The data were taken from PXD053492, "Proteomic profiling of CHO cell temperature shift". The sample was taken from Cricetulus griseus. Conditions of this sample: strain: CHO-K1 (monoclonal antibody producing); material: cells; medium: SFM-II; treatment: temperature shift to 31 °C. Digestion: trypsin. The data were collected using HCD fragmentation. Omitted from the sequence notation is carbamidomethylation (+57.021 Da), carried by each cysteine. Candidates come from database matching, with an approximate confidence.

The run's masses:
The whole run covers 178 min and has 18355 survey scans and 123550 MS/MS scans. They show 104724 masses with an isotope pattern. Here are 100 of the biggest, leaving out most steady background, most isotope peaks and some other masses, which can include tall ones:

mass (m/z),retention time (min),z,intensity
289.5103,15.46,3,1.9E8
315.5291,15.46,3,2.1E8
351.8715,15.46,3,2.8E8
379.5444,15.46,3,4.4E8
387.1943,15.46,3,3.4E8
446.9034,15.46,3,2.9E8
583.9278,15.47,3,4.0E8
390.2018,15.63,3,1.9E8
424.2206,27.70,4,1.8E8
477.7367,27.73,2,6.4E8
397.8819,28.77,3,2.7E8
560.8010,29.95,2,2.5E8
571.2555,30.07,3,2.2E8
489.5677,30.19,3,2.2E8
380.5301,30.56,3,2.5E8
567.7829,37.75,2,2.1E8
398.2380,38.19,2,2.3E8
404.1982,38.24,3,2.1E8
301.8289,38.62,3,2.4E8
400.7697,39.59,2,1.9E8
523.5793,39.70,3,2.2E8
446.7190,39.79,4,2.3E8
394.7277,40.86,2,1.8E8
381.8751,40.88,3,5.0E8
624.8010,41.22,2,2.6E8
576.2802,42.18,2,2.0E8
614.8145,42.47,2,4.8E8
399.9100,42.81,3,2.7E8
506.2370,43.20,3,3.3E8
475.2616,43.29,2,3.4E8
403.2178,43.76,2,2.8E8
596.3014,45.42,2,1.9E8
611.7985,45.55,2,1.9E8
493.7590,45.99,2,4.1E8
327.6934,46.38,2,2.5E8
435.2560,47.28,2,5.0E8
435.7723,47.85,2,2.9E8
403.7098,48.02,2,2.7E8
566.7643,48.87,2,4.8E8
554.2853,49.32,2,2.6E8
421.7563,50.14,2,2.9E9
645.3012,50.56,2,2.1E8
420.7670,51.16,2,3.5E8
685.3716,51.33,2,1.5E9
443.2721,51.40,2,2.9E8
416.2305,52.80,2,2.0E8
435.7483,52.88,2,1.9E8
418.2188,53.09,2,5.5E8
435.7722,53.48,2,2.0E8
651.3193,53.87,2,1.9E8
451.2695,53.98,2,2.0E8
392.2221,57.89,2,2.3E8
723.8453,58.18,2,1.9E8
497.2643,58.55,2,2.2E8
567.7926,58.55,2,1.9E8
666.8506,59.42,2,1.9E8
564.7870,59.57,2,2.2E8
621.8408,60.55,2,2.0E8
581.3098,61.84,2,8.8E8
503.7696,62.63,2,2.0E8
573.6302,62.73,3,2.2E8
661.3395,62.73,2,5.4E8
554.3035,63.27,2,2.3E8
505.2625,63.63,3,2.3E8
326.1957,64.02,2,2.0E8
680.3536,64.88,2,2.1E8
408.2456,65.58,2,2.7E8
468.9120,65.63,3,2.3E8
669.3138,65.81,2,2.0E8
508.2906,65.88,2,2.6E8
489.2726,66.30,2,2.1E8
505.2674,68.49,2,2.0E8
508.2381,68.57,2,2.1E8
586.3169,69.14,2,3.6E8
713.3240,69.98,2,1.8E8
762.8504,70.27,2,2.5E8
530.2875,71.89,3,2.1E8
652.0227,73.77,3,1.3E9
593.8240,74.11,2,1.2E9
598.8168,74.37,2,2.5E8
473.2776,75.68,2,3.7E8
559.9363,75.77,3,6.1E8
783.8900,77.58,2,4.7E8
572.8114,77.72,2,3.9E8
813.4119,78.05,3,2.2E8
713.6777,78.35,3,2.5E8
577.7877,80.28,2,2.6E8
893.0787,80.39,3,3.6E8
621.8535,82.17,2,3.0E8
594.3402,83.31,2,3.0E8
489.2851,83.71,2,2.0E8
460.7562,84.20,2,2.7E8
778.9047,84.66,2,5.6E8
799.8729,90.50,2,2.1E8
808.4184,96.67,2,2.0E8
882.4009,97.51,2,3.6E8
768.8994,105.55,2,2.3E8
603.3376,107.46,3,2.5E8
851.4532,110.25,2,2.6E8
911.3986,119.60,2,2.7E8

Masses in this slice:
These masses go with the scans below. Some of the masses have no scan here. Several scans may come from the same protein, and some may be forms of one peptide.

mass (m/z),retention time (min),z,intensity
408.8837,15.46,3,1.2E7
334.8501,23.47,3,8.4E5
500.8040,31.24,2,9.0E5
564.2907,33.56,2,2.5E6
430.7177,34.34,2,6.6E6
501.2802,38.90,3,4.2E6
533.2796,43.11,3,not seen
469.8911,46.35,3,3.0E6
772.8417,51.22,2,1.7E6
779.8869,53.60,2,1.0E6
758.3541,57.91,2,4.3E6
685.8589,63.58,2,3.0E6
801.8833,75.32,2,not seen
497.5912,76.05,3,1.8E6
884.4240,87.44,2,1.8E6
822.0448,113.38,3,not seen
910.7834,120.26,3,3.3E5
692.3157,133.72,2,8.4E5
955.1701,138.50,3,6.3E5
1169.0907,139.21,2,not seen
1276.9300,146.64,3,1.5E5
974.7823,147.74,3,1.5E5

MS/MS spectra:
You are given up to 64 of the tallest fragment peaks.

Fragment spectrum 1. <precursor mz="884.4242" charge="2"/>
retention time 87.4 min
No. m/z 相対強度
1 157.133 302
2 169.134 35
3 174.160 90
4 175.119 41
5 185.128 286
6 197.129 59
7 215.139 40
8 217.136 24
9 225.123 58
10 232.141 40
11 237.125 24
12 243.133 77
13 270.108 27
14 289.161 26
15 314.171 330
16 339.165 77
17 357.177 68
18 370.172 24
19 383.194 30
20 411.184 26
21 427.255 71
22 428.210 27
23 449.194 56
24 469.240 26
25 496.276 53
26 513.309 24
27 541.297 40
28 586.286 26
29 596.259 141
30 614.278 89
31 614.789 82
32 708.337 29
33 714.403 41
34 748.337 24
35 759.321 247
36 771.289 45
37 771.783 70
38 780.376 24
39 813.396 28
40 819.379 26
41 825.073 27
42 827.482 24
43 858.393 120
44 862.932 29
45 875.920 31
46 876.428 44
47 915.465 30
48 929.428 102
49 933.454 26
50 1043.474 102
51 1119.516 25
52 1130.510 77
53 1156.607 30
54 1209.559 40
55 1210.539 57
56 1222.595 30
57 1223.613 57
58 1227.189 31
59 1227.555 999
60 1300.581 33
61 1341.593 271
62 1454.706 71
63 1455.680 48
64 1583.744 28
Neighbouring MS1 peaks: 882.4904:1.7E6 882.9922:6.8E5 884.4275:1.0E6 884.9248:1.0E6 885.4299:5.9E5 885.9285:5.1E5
Assignment: AIELNPSNAVYFCNR - confident
From: Small glutamine-rich tetratricopeptide repeat-containing protein alpha (Sgta, A0A9J7G5B3)
What each peak is: a_2 at 157.133; y_1 at 175.119; b_2 at 185.128; internal IE-CO at 215.139; internal IE-H2O at 225.123; internal IE at 243.133; y_2 at 289.161; b_3 at 314.171; internal ELN-H2O at 339.165; internal ELN at 357.177; internal PSNA at 370.172; b_4 at 427.255; y_3 at 449.194; internal PSNAV at 469.240; b_5 at 541.297; y_4 at 596.259; y_10 2+ at 614.278; y_5 at 759.321; y_6 at 858.393; parent-NH3 2+ at 875.920; parent-NH3 2+ 13C at 876.428; y_7 at 929.428; y_8 at 1043.474; y_9 at 1130.510; y_10-H2O at 1209.559; y_10-NH3 at 1210.539; y_10 at 1227.555; y_11 at 1341.593; y_13 at 1583.744

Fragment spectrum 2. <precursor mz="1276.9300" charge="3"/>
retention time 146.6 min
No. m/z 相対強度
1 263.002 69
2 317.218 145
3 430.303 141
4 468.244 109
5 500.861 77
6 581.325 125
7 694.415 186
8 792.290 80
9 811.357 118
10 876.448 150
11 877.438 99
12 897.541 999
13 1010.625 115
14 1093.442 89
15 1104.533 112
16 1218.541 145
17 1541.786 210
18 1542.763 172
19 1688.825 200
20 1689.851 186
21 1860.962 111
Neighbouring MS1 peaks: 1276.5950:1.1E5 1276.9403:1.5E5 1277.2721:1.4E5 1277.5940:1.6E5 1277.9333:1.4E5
Assignment: FTASIENILDNLEDMDFTAFGDDDEIPQELLLGK - tentative
From: Nipped-B protein (Nipbl, A0A8C2N1I0), if the peptide is right
What each peak is: y_3 at 317.218; y_4 at 430.303; internal EIPQ at 468.244; internal PQELLL at 694.415; b_8 at 876.448; y_8 at 897.541; y_9 at 1010.625; y_15 at 1688.825

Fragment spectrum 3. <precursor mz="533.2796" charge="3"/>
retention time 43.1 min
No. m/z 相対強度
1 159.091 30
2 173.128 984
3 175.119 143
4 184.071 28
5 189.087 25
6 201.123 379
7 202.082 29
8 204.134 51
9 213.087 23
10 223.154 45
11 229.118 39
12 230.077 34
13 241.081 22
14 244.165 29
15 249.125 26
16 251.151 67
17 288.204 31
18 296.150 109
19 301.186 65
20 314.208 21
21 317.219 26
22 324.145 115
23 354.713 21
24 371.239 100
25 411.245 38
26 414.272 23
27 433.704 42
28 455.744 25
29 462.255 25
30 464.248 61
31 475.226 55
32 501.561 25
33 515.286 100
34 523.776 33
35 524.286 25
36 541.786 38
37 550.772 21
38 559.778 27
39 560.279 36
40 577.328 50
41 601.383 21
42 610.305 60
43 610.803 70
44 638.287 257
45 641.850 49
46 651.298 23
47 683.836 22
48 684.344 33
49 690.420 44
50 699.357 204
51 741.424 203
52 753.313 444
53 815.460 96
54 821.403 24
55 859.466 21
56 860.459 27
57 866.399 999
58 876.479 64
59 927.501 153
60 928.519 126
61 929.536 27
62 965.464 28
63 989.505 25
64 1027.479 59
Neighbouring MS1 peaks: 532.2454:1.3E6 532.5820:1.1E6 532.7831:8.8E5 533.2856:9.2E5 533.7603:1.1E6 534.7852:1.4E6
Assignment: TVDSLGQGTRPDPVR - fairly confident
From: ATP-dependent RNA helicase (Ddx10, G3HFP5)
What each peak is: a_2 at 173.128; y_1 at 175.119; b_2 at 201.123; y_3 at 371.239; y_10 2+ at 541.786; y_12 2+ at 641.850; y_13 2+ at 699.357
Further peaks fit a co-eluting peptide: TVIDYNGER/2 at m/z 533.76, with b_3 at 314.208; y_4 at 475.226; y_5 at 638.287; y_6 at 753.313; y_7 at 866.399; y_8 at 965.464

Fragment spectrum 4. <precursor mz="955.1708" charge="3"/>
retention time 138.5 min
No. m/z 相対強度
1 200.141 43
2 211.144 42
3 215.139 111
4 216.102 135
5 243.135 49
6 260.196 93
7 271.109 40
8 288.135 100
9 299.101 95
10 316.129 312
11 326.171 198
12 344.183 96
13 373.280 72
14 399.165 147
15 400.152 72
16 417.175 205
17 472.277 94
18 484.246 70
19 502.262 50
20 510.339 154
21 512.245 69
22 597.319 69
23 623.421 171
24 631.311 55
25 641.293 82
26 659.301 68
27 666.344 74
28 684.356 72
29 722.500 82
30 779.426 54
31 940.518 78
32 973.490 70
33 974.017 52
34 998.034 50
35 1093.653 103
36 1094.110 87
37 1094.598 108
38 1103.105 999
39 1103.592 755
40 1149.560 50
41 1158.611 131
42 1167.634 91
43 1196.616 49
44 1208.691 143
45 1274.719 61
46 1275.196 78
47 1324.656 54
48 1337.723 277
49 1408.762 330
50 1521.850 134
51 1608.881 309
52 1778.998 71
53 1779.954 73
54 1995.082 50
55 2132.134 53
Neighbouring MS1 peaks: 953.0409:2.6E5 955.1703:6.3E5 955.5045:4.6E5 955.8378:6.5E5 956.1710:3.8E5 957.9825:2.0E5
Assignment: WETLEPLDTGLSLAEDEELVLHLLK - confident
From: ATP-dependent RNA helicase (Ddx10, G3HFP5)
What each peak is: internal PL at 211.144; internal TL at 215.139; internal LE at 243.135; y_2 at 260.196; a_2 at 288.135; b_2 at 316.129; internal PLD at 326.171; internal ETL at 344.183; y_3 at 373.280; b_3-H2O at 399.165; b_3 at 417.175; y_4 at 510.339; b_4-H2O at 512.245; internal PLDTGL at 597.319; y_5 at 623.421; a_5 at 631.311; b_5-H2O at 641.293; b_5 at 659.301; y_6 at 722.500; y_17 2+ at 940.518; y_18 2+ at 998.034; y_9 at 1093.653; y_20-H2O 2+ at 1094.110; y_20-NH3 2+ at 1094.598; y_20 2+ at 1103.105; y_21-H2O 2+ at 1158.611; y_21 2+ at 1167.634; y_10 at 1208.691; b_12-H2O at 1324.656; y_11 at 1337.723; y_12 at 1408.762; y_13 at 1521.850; y_14 at 1608.881; y_16 at 1778.998; y_18 at 1995.082

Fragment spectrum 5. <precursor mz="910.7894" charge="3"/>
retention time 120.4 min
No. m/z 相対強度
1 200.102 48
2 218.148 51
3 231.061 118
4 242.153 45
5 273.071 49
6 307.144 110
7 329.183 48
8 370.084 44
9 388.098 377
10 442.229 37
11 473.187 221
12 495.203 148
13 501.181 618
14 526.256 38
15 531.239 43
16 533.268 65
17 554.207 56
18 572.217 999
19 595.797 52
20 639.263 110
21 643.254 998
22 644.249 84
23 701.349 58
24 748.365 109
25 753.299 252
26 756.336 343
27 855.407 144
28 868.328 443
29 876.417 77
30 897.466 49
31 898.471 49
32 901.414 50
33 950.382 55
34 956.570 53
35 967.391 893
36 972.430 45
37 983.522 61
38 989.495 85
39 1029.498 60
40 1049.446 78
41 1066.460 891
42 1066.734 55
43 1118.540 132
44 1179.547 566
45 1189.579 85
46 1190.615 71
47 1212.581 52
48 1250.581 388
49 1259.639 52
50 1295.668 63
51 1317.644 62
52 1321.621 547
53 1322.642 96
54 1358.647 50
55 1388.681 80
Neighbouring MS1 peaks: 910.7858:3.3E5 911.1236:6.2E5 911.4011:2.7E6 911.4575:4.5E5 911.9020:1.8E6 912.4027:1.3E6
Assignment: VSTDQVAAEQLSLAQAELQSQWEAK - fairly confident
From: peptidylprolyl isomerase (I79_010268, G3HI06)
What each peak is: y_2 at 218.148; y_3-H2O at 329.183; b_5 at 531.239; y_4 at 533.268; b_7 at 701.349; y_6 at 748.365; y_7 at 876.417; b_9 at 901.414; y_8 at 989.495; b_10 at 1029.498; y_9 at 1118.540; y_10 at 1189.579; b_12-NH3 at 1212.581; y_11 at 1317.644; y_12 at 1388.681

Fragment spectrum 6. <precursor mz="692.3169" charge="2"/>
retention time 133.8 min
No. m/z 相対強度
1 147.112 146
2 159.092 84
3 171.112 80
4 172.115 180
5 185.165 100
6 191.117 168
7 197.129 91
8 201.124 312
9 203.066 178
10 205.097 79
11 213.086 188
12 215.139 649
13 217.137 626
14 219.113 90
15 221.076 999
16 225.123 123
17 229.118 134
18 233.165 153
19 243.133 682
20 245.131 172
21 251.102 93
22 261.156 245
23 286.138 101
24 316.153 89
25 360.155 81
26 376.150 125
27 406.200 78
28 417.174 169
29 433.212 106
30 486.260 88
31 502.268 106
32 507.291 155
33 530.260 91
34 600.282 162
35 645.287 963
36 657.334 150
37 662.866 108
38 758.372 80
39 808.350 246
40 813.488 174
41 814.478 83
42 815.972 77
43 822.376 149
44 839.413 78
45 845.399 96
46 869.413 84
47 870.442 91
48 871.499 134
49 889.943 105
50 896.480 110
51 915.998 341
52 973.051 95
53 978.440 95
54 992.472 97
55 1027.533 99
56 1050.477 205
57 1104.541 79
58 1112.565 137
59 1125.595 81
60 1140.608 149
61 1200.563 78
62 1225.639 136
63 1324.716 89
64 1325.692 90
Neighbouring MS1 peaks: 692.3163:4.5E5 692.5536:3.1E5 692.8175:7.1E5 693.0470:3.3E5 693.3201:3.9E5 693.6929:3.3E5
Assignment: ELYPDFGLDLSD - fairly confident
From: DNA repair protein SWI5 homolog (Swi5, A0A9J7JT99)
What each peak is: y_2-H2O at 203.066; a_2 at 215.139; y_2 at 221.076; b_2-H2O at 225.123; b_2 at 243.133; internal GLD at 286.138; y_3-H2O at 316.153; internal PDF at 360.155; internal YPD at 376.150; b_3 at 406.200; internal PDFG at 417.174; internal PDFGL at 530.260; internal PDFGLD at 645.287; y_9 at 978.440; b_9 at 1050.477

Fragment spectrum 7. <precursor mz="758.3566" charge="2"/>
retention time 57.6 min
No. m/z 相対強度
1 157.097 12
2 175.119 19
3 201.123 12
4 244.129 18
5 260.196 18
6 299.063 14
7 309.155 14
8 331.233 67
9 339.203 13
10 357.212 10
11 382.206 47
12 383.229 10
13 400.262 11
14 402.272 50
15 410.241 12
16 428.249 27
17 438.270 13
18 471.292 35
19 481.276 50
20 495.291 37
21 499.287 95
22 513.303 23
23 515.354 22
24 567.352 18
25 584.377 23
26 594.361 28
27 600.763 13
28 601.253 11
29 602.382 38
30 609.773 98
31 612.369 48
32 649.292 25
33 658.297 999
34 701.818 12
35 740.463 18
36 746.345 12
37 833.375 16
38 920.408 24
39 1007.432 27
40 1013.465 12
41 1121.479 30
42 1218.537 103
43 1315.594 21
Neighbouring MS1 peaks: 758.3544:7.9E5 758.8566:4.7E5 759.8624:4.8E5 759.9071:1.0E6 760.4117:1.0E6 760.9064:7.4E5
Assignment: LSPPNSSSSSFSYR - confident
From: Emerin (Emd, A0A061HX07)
What each peak is: y_1 at 175.119; b_2 at 201.123; internal PPN at 309.155; y_11-H2O 2+ at 600.763; y_11-NH3 2+ at 601.253; y_11 2+ at 609.773; y_12-H2O 2+ at 649.292; y_12 2+ at 658.297; y_13 2+ at 701.818; y_6 at 746.345; y_7 at 833.375; y_8 at 920.408; y_9 at 1007.432; y_10 at 1121.479; y_11 at 1218.537; y_12 at 1315.594

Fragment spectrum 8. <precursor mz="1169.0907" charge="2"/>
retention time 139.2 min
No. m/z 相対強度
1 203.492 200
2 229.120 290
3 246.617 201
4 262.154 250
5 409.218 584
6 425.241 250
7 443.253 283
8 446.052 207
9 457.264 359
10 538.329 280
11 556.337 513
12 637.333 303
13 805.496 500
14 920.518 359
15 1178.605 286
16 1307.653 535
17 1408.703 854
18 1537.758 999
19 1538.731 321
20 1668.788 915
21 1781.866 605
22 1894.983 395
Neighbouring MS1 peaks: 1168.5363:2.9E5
Assignment: VLTELLMETEEEDLGLIFSR - confident
From: Nucleolar MIF4G domain-containing protein 1 (A0A8C2MMT3)
What each peak is: internal DL at 229.120; y_2 at 262.154; y_3 at 409.218; b_4-H2O at 425.241; b_4 at 443.253; b_5-H2O at 538.329; b_5 at 556.337; y_7 at 805.496; y_8 at 920.518; y_10 at 1178.605; y_11 at 1307.653; y_12 at 1408.703; y_13 at 1537.758; y_14 at 1668.788; y_15 at 1781.866; y_16 at 1894.983

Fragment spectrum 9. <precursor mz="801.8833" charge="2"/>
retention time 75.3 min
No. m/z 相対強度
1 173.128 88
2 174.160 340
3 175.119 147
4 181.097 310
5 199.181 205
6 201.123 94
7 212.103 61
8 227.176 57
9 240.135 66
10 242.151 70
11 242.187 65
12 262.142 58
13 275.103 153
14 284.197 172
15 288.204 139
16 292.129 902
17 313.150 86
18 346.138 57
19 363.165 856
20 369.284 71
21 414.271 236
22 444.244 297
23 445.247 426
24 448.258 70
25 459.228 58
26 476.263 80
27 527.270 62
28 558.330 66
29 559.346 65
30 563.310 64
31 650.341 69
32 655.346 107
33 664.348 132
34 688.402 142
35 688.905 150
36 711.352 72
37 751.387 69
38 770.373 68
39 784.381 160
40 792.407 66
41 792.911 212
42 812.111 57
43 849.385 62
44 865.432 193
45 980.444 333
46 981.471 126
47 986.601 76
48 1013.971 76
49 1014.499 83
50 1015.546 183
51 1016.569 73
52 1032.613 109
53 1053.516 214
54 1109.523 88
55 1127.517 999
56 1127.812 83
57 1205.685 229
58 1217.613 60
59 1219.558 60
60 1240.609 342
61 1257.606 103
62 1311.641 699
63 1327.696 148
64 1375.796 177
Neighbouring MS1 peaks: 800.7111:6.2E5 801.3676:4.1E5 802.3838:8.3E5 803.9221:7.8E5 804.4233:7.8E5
Assignment: YQAIFDNTSSLTDK - confident
From: Receptor-interacting serine/threonine-protein kinase 1 (Ripk1, A0A8C2QHS8)
What each peak is: internal SL-CO at 173.128; internal SL at 201.123; y_2 at 262.142; b_2-NH3 at 275.103; b_2 at 292.129; b_3-NH3 at 346.138; b_3 at 363.165; b_4-NH3 at 459.228; y_4 at 476.263; y_5 at 563.310; y_6 at 650.341; y_13-H2O 2+ at 711.352; y_7 at 751.387; y_8 at 865.432; y_9 at 980.444; y_10-H2O at 1109.523; b_10 at 1127.517; b_11 at 1240.609; y_12 at 1311.641

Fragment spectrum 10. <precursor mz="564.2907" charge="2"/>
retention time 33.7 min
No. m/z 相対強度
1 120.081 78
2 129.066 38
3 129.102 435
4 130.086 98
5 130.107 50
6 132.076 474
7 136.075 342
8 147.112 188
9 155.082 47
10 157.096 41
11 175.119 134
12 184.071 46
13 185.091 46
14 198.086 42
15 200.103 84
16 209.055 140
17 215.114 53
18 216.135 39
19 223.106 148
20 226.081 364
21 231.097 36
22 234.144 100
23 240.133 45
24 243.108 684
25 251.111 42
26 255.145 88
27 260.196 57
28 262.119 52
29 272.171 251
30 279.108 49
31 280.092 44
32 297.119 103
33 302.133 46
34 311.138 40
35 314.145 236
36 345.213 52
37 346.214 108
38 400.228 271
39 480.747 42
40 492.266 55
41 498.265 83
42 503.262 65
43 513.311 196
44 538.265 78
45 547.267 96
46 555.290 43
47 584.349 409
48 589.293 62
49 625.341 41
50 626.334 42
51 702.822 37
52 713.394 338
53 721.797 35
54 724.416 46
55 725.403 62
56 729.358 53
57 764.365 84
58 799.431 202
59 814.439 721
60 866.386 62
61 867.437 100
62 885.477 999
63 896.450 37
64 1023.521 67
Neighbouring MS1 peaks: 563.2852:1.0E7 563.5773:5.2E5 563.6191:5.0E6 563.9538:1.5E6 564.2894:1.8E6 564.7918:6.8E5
Assignment: NQATEAIQPR - confident
From: ATP-dependent RNA helicase (Ddx10, G3HFP5)
What each peak is: y_1 at 175.119; internal QA at 200.103; a_2 at 215.114; b_2-NH3 at 226.081; internal TE at 231.097; b_2 at 243.108; y_2-NH3 at 255.145; y_2 at 272.171; b_3-NH3 at 297.119; internal ATE at 302.133; b_3 at 314.145; y_3 at 400.228; y_9-H2O 2+ at 498.265; y_4 at 513.311; parent-H2O 2+ at 555.290; y_5 at 584.349; y_6 at 713.394; y_7 at 814.439; y_8 at 885.477

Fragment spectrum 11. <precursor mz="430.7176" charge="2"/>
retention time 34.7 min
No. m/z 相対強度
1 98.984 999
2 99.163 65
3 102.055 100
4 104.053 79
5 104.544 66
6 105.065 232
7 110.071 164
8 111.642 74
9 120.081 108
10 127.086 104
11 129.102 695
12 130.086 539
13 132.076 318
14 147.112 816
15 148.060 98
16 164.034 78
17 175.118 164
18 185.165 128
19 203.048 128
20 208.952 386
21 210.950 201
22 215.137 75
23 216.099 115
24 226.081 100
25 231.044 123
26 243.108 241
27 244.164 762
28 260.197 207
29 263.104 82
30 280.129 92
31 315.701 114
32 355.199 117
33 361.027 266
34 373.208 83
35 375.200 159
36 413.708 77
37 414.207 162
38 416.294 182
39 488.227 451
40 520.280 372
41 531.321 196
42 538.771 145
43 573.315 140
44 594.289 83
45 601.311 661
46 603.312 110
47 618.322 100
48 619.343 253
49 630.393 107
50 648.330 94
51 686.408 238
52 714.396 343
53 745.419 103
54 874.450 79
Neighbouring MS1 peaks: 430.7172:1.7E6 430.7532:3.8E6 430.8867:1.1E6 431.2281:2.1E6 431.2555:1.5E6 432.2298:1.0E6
Assignment: none found

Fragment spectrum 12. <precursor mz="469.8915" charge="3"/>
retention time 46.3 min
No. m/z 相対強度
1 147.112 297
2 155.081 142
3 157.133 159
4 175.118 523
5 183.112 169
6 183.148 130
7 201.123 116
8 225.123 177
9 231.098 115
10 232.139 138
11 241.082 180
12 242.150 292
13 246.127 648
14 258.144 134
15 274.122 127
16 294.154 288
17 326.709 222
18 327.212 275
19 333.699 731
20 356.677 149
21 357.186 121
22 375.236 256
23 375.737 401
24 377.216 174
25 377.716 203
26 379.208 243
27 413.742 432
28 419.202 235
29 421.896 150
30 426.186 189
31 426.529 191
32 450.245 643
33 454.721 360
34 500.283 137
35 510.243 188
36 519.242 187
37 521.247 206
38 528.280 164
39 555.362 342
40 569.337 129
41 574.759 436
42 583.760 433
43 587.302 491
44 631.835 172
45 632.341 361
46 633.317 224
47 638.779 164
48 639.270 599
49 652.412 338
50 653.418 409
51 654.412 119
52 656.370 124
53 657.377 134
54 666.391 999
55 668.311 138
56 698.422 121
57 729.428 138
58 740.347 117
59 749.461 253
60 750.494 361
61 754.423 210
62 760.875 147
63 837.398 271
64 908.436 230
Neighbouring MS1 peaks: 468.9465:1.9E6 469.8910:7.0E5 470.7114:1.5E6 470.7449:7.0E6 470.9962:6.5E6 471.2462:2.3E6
Assignment: LQEEASYHAFGR - confident
From: Receptor-interacting serine/threonine-protein kinase 1 (Ripk1, A0A8C2QHS8)
What each peak is: y_1 at 175.118; b_2-NH3 at 225.123; y_2 at 232.139; b_2 at 242.150; y_5 2+ at 294.154; y_3 at 379.208; y_7 2+ at 419.202; y_4 at 450.245; y_8 2+ at 454.721; y_9-H2O 2+ at 510.243; y_9 2+ at 519.242; y_10-H2O 2+ at 574.759; y_10 2+ at 583.760; y_5 at 587.302; y_11-H2O 2+ at 638.779; y_11-NH3 2+ at 639.270; y_7 at 837.398; y_8 at 908.436
Further peaks fit a co-eluting peptide: KGGDGIKPPPIIGR/3 at m/z 468.95, with b_6 at 528.280; y_5 at 555.362; y_6 at 652.412; b_7 at 656.370; y_7 at 749.461

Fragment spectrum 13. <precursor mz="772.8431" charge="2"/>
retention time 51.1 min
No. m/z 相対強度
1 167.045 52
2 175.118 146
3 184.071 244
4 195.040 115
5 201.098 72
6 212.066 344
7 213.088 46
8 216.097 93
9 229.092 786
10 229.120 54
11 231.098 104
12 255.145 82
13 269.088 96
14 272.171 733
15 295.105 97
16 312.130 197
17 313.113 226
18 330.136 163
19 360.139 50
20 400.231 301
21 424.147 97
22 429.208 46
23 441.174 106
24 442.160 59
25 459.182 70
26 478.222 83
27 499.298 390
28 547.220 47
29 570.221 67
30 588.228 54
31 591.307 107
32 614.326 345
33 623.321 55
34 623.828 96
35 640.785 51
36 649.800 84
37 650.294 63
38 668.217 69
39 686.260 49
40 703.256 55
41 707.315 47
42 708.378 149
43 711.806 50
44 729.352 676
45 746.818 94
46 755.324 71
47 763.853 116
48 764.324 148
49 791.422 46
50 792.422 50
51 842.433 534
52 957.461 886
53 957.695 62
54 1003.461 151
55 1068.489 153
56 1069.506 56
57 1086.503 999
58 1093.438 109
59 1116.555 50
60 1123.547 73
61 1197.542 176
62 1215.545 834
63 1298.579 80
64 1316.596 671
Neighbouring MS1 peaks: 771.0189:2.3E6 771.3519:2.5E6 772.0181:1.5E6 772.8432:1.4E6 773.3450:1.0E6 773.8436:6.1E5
Assignment: NNTEEDLDDVQPR - confident
From: ATP-dependent RNA helicase (Ddx10, G3HFP5)
What each peak is: y_1 at 175.118; a_2 at 201.098; b_2-NH3 at 212.066; internal TE-H2O at 213.088; internal NT at 216.097; b_2 at 229.092; internal DL at 229.120; internal TE at 231.098; y_2-NH3 at 255.145; y_2 at 272.171; b_3-H2O at 312.130; b_3-NH3 at 313.113; b_3 at 330.136; internal TEE at 360.139; y_3 at 400.231; b_4-H2O at 441.174; b_4-NH3 at 442.160; b_4 at 459.182; y_4 at 499.298; b_5-H2O at 570.221; b_5 at 588.228; y_5 at 614.326; y_11-H2O 2+ at 649.800; y_11-NH3 2+ at 650.294; b_6 at 703.256; y_12-NH3 2+ at 707.315; y_6 at 729.352; parent-NH3 2+ at 764.324; y_7 at 842.433; y_8 at 957.461; y_9-H2O at 1068.489; y_9 at 1086.503; y_10-H2O at 1197.542; y_10 at 1215.545; y_11-H2O at 1298.579; y_11 at 1316.596

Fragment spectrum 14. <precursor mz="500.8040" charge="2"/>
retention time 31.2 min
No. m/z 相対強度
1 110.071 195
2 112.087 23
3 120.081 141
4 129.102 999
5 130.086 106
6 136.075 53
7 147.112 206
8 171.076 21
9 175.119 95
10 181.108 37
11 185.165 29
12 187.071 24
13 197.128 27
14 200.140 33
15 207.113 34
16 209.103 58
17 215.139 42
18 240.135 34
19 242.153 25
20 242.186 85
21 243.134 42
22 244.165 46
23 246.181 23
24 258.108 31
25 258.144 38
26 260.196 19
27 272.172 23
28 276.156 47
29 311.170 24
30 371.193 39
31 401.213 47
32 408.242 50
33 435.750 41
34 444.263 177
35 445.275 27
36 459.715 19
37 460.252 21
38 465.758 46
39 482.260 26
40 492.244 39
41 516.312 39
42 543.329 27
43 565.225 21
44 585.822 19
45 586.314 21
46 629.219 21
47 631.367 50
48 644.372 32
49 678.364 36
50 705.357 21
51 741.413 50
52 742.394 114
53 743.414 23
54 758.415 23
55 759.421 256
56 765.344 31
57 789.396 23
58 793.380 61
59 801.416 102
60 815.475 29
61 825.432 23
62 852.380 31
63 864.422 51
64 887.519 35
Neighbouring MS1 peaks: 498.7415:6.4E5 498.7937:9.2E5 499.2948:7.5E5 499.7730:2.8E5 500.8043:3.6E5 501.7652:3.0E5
Assignment: LKQELLEK - confident
From: peptidylprolyl isomerase (I79_010268, G3HI06)
What each peak is: y_1-H2O at 129.102; y_1-NH3 at 130.086; y_1 at 147.112; b_2 at 242.186; y_2-H2O at 258.144; y_2 at 276.156; internal QEL at 371.193; y_7-NH3 2+ at 435.750; y_7 2+ at 444.263; b_4-NH3 at 482.260; y_5 at 631.367; y_6-H2O at 741.413; y_6-NH3 at 742.394; y_6 at 759.421; y_7 at 887.519

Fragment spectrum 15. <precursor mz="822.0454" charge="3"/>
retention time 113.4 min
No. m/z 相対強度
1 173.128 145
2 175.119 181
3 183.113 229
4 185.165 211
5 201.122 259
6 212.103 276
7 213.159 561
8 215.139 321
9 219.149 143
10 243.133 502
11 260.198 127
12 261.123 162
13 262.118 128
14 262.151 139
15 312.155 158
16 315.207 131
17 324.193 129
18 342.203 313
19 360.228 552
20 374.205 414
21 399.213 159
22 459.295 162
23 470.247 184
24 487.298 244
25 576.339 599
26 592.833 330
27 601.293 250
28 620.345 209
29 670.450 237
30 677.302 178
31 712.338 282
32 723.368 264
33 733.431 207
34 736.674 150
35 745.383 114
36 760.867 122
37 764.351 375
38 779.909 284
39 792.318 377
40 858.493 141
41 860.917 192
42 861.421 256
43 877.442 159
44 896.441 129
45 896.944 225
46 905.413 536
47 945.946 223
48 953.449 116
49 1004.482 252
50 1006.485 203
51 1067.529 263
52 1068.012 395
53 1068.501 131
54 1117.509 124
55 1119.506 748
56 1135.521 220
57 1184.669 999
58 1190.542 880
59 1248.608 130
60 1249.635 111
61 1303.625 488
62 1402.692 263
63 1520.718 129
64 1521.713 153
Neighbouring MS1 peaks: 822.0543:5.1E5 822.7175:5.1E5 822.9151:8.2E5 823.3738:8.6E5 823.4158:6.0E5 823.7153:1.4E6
Assignment: LSEPN(+0.98)MASISGQLEELYMAHSR - leaning
From: Nucleolar MIF4G domain-containing protein 1 (A0A8C2MMT3), if the peptide is right
What each peak is: a_2 at 173.128; y_1 at 175.119; b_2-H2O at 183.113; b_2 at 201.122; y_2 at 262.151; b_3-H2O at 312.155; y_3 at 399.213; y_4 at 470.247; y_5 at 601.293; y_19 3+ at 712.338; y_13 2+ at 760.867; y_6 at 764.351; y_15 2+ at 860.917; y_15 2+ 13C at 861.421; y_7 at 877.442; y_16 2+ at 896.441; y_16 2+ 13C at 896.944; y_17-NH3 2+ at 953.449; y_8 at 1006.485; y_19 2+ at 1068.012; y_9-H2O at 1117.509; y_9 at 1135.521; y_10 at 1248.608; y_13 at 1520.718; y_13 13C at 1521.713

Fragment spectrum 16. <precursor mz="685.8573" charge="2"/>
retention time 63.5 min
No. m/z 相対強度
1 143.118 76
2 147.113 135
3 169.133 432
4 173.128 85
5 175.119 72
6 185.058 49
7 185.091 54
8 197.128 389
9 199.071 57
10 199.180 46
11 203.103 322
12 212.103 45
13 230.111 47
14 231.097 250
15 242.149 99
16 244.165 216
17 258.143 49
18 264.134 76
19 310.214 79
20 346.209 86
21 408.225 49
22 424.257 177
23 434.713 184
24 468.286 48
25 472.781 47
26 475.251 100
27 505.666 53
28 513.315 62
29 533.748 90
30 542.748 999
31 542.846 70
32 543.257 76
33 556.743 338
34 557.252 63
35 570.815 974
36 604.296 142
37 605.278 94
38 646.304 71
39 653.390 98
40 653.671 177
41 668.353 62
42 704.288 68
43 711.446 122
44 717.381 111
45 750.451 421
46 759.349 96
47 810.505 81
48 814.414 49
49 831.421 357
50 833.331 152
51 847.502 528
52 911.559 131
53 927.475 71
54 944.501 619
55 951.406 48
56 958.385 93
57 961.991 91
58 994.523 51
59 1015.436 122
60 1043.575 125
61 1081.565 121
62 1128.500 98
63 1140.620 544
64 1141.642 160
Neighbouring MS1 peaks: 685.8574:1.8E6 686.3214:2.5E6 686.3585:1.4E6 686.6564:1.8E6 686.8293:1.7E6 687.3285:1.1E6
Assignment: TEPVLNIEEAQK - confident
From: ATP-dependent RNA helicase (Ddx10, G3HFP5)
What each peak is: y_1 at 147.113; a_2 at 203.103; b_2 at 231.097; y_2-NH3 at 258.143; internal PVL at 310.214; y_3 at 346.209; internal PVLN at 424.257; y_4 at 475.251; y_10 2+ at 570.815; y_5 at 604.296; y_6 at 717.381; y_7 at 831.421; y_8-NH3 at 927.475; y_8 at 944.501; y_9 at 1043.575; y_10 at 1140.620

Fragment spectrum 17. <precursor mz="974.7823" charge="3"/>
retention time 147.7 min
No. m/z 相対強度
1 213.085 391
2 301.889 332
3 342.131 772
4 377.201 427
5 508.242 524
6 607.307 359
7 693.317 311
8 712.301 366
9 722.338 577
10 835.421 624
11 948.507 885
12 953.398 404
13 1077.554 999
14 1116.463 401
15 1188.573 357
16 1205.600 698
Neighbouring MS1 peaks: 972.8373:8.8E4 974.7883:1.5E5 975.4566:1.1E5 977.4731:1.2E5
Assignment: VLYMDAMEYFPDELQEILDVMTEK - fairly confident
From: Nuclear exosome regulator NRDE2 (A0A8C2MAL4)
What each peak is: internal PD at 213.085; internal PDE at 342.131; y_3 at 377.201; y_4 at 508.242; y_5 at 607.307; b_6 at 693.317; y_6 at 722.338; y_7 at 835.421; y_8 at 948.507; b_8 at 953.398; y_9 at 1077.554; b_9 at 1116.463; y_10-NH3 at 1188.573; y_10 at 1205.600

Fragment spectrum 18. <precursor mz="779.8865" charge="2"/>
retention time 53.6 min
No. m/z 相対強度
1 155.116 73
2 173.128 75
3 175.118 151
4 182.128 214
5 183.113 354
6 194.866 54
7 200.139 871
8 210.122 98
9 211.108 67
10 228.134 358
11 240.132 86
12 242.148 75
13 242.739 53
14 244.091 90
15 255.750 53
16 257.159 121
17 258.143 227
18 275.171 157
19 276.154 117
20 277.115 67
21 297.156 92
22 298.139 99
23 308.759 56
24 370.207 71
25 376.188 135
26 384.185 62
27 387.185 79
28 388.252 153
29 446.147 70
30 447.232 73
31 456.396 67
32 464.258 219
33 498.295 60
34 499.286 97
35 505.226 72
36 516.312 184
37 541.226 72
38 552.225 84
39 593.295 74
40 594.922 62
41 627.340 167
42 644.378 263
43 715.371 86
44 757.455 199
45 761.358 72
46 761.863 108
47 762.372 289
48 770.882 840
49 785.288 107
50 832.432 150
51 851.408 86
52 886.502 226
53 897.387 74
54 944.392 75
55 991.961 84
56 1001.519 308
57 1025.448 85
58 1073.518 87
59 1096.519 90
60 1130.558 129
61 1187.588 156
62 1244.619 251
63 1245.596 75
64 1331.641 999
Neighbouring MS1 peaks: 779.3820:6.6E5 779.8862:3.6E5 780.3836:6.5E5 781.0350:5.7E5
Assignment: QVSGGEDEIQQLQK - confident
From: Nipped-B protein (Nipbl, A0A8C2N1I0)
What each peak is: a_2 at 200.139; b_2-H2O at 210.122; b_2-NH3 at 211.108; b_2 at 228.134; internal IQ at 242.148; internal GGE at 244.091; y_2-H2O at 257.159; y_2-NH3 at 258.143; y_2 at 275.171; b_3-H2O at 297.156; b_3-NH3 at 298.139; internal IQQ at 370.207; y_3 at 388.252; y_4-NH3 at 499.286; y_4 at 516.312; b_6-NH3 at 541.226; y_5-NH3 at 627.340; y_5 at 644.378; y_6 at 757.455; parent-H2O 2+ at 770.882; b_8-NH3 at 785.288; y_7 at 886.502; b_9-H2O at 897.387; y_8 at 1001.519; b_10-H2O at 1025.448; y_9 at 1130.558; y_10 at 1187.588; y_11 at 1244.619; y_12 at 1331.641

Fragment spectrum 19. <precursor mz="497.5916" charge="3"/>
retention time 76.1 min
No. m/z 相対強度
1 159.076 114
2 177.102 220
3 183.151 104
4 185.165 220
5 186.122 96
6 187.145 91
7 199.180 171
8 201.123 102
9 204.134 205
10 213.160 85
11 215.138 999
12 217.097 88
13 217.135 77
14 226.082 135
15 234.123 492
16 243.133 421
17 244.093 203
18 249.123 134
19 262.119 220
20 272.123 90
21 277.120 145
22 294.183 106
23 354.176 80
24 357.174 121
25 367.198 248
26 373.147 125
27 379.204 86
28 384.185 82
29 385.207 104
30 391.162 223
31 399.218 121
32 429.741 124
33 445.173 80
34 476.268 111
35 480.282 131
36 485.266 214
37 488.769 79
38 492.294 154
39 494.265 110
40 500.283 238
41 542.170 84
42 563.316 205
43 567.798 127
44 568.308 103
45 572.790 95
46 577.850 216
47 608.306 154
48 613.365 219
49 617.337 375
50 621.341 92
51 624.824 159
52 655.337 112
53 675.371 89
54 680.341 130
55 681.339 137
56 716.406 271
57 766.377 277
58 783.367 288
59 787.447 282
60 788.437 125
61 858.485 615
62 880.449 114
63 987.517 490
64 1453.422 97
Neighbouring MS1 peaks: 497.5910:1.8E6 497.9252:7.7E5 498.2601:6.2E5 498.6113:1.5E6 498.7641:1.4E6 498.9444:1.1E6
Assignment: LENFEAAVHLYGK - confident
From: Small glutamine-rich tetratricopeptide repeat-containing protein alpha (Sgta, A0A9J7G5B3)
What each peak is: y_2-H2O at 186.122; y_2 at 204.134; a_2 at 215.138; internal EN-H2O at 226.082; internal NF-CO at 234.123; b_2 at 243.133; internal EN at 244.093; internal FE-CO at 249.123; internal NF at 262.119; internal EAA at 272.123; internal FE at 277.120; b_3 at 357.174; y_3 at 367.198; internal ENF-H2O at 373.147; internal AAVH at 379.204; internal ENF at 391.162; y_8 2+ at 429.741; y_4 at 480.282; y_9-H2O 2+ at 485.266; y_9 2+ at 494.265; y_10 2+ at 567.798; y_5 at 617.337; y_11 2+ at 624.824; y_12-H2O 2+ at 680.341; y_6 at 716.406; y_7 at 787.447; y_8 at 858.485; y_9 at 987.517

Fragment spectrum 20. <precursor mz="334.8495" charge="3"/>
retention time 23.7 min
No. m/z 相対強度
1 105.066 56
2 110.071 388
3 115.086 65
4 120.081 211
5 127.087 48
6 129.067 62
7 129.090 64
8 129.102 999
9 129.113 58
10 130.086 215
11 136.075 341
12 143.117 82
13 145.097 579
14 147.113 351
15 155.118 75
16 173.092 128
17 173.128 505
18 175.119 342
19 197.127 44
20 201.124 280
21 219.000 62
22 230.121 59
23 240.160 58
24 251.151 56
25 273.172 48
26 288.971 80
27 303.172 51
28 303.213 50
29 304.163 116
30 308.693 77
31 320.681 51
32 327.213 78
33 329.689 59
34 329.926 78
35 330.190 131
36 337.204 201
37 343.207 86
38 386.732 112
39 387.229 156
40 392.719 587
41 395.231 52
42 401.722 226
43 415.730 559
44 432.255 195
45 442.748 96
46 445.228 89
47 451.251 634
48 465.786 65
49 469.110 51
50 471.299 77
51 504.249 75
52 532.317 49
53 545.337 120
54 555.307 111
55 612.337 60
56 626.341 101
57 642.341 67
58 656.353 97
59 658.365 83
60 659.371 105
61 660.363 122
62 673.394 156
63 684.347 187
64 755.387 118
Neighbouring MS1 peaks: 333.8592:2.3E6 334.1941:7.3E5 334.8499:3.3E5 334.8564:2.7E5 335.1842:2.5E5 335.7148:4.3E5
Assignment: LSEQGILDK - tentative; alternatively TAGLRPMEK - doubtful
The fragments do not clearly separate these candidates.
From: Glutamate receptor (H671_xg20432, A0A061HXV5), if the peptide is right
What each peak is, taking the likeliest candidate: y_1-H2O at 129.102; y_1-NH3 at 130.086; y_1 at 147.113; a_2 at 173.128; b_2 at 201.124; y_5 2+ at 273.172; y_6 2+ at 337.204; y_7-H2O 2+ at 392.719; y_7 2+ at 401.722; y_8 2+ at 445.228; y_5 at 545.337; y_6-NH3 at 656.353; y_6 at 673.394

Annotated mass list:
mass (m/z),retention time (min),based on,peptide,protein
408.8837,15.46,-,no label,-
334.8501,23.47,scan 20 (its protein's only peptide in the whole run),LSEQGILDK (uncertain),"Glutamate receptor (A0A061HXV5), if the peptide is right (rests on one peptide)"
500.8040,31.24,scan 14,LKQELLEK,peptidylprolyl isomerase (G3HI06)
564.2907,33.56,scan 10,NQATEAIQPR,Ddx10
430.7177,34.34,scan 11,no label,-
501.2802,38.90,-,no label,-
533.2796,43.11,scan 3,TVDSLGQGTRPDPVR,Ddx10
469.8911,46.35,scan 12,LQEEASYHAFGR,Ripk1
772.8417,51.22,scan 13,NNTEEDLDDVQPR,Ddx10
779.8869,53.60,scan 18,QVSGGEDEIQQLQK,Nipbl
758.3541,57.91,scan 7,LSPPNSSSSSFSYR,Emd
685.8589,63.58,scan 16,TEPVLNIEEAQK,Ddx10
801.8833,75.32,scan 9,YQAIFDNTSSLTDK,Ripk1
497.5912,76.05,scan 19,LENFEAAVHLYGK,Sgta
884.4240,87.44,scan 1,AIELNPSNAVYFCNR,Sgta
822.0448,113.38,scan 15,LSEPN(+0.98)MASISGQLEELYMAHSR (uncertain),"Nucleolar MIF4G domain-containing protein 1 (A0A8C2MMT3), if the peptide is right"
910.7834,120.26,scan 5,VSTDQVAAEQLSLAQAELQSQWEAK,peptidylprolyl isomerase (G3HI06)
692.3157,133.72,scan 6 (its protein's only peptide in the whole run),ELYPDFGLDLSD,Swi5 (rests on one peptide)
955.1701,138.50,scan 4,WETLEPLDTGLSLAEDEELVLHLLK,Ddx10
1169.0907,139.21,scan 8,VLTELLMETEEEDLGLIFSR,Nucleolar MIF4G domain-containing protein 1 (A0A8C2MMT3)
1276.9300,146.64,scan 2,FTASIENILDNLEDMDFTAFGDDDEIPQELLLGK (uncertain),"Nipbl, if the peptide is right"
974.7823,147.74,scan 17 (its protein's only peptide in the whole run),VLYMDAMEYFPDELQEILDVMTEK,Nuclear exosome regulator NRDE2 (A0A8C2MAL4) (rests on one peptide)

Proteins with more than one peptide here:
- Scans 1 and 19: 2 peptides of Small glutamine-rich tetratricopeptide repeat-containing protein alpha (Sgta, A0A9J7G5B3). These scans cover residues 105-132 of its 315 residues.
- Scans 3, 4, 10, 13 and 16: 5 peptides of ATP-dependent RNA helicase (Ddx10, G3HFP5). These scans cover residues 4-18, 528-537, 603-614, 829-841 and 850-874 of its 877 residues.
- Scans 5 and 14: 2 peptides of peptidylprolyl isomerase (I79_010268, G3HI06). These scans cover residues 546-553 and 753-777 of its 1225 residues.
- Scans 9 and 12: 2 peptides of Receptor-interacting serine/threonine-protein kinase 1 (Ripk1, A0A8C2QHS8). These scans cover residues 375-386 and 558-571 of its 659 residues.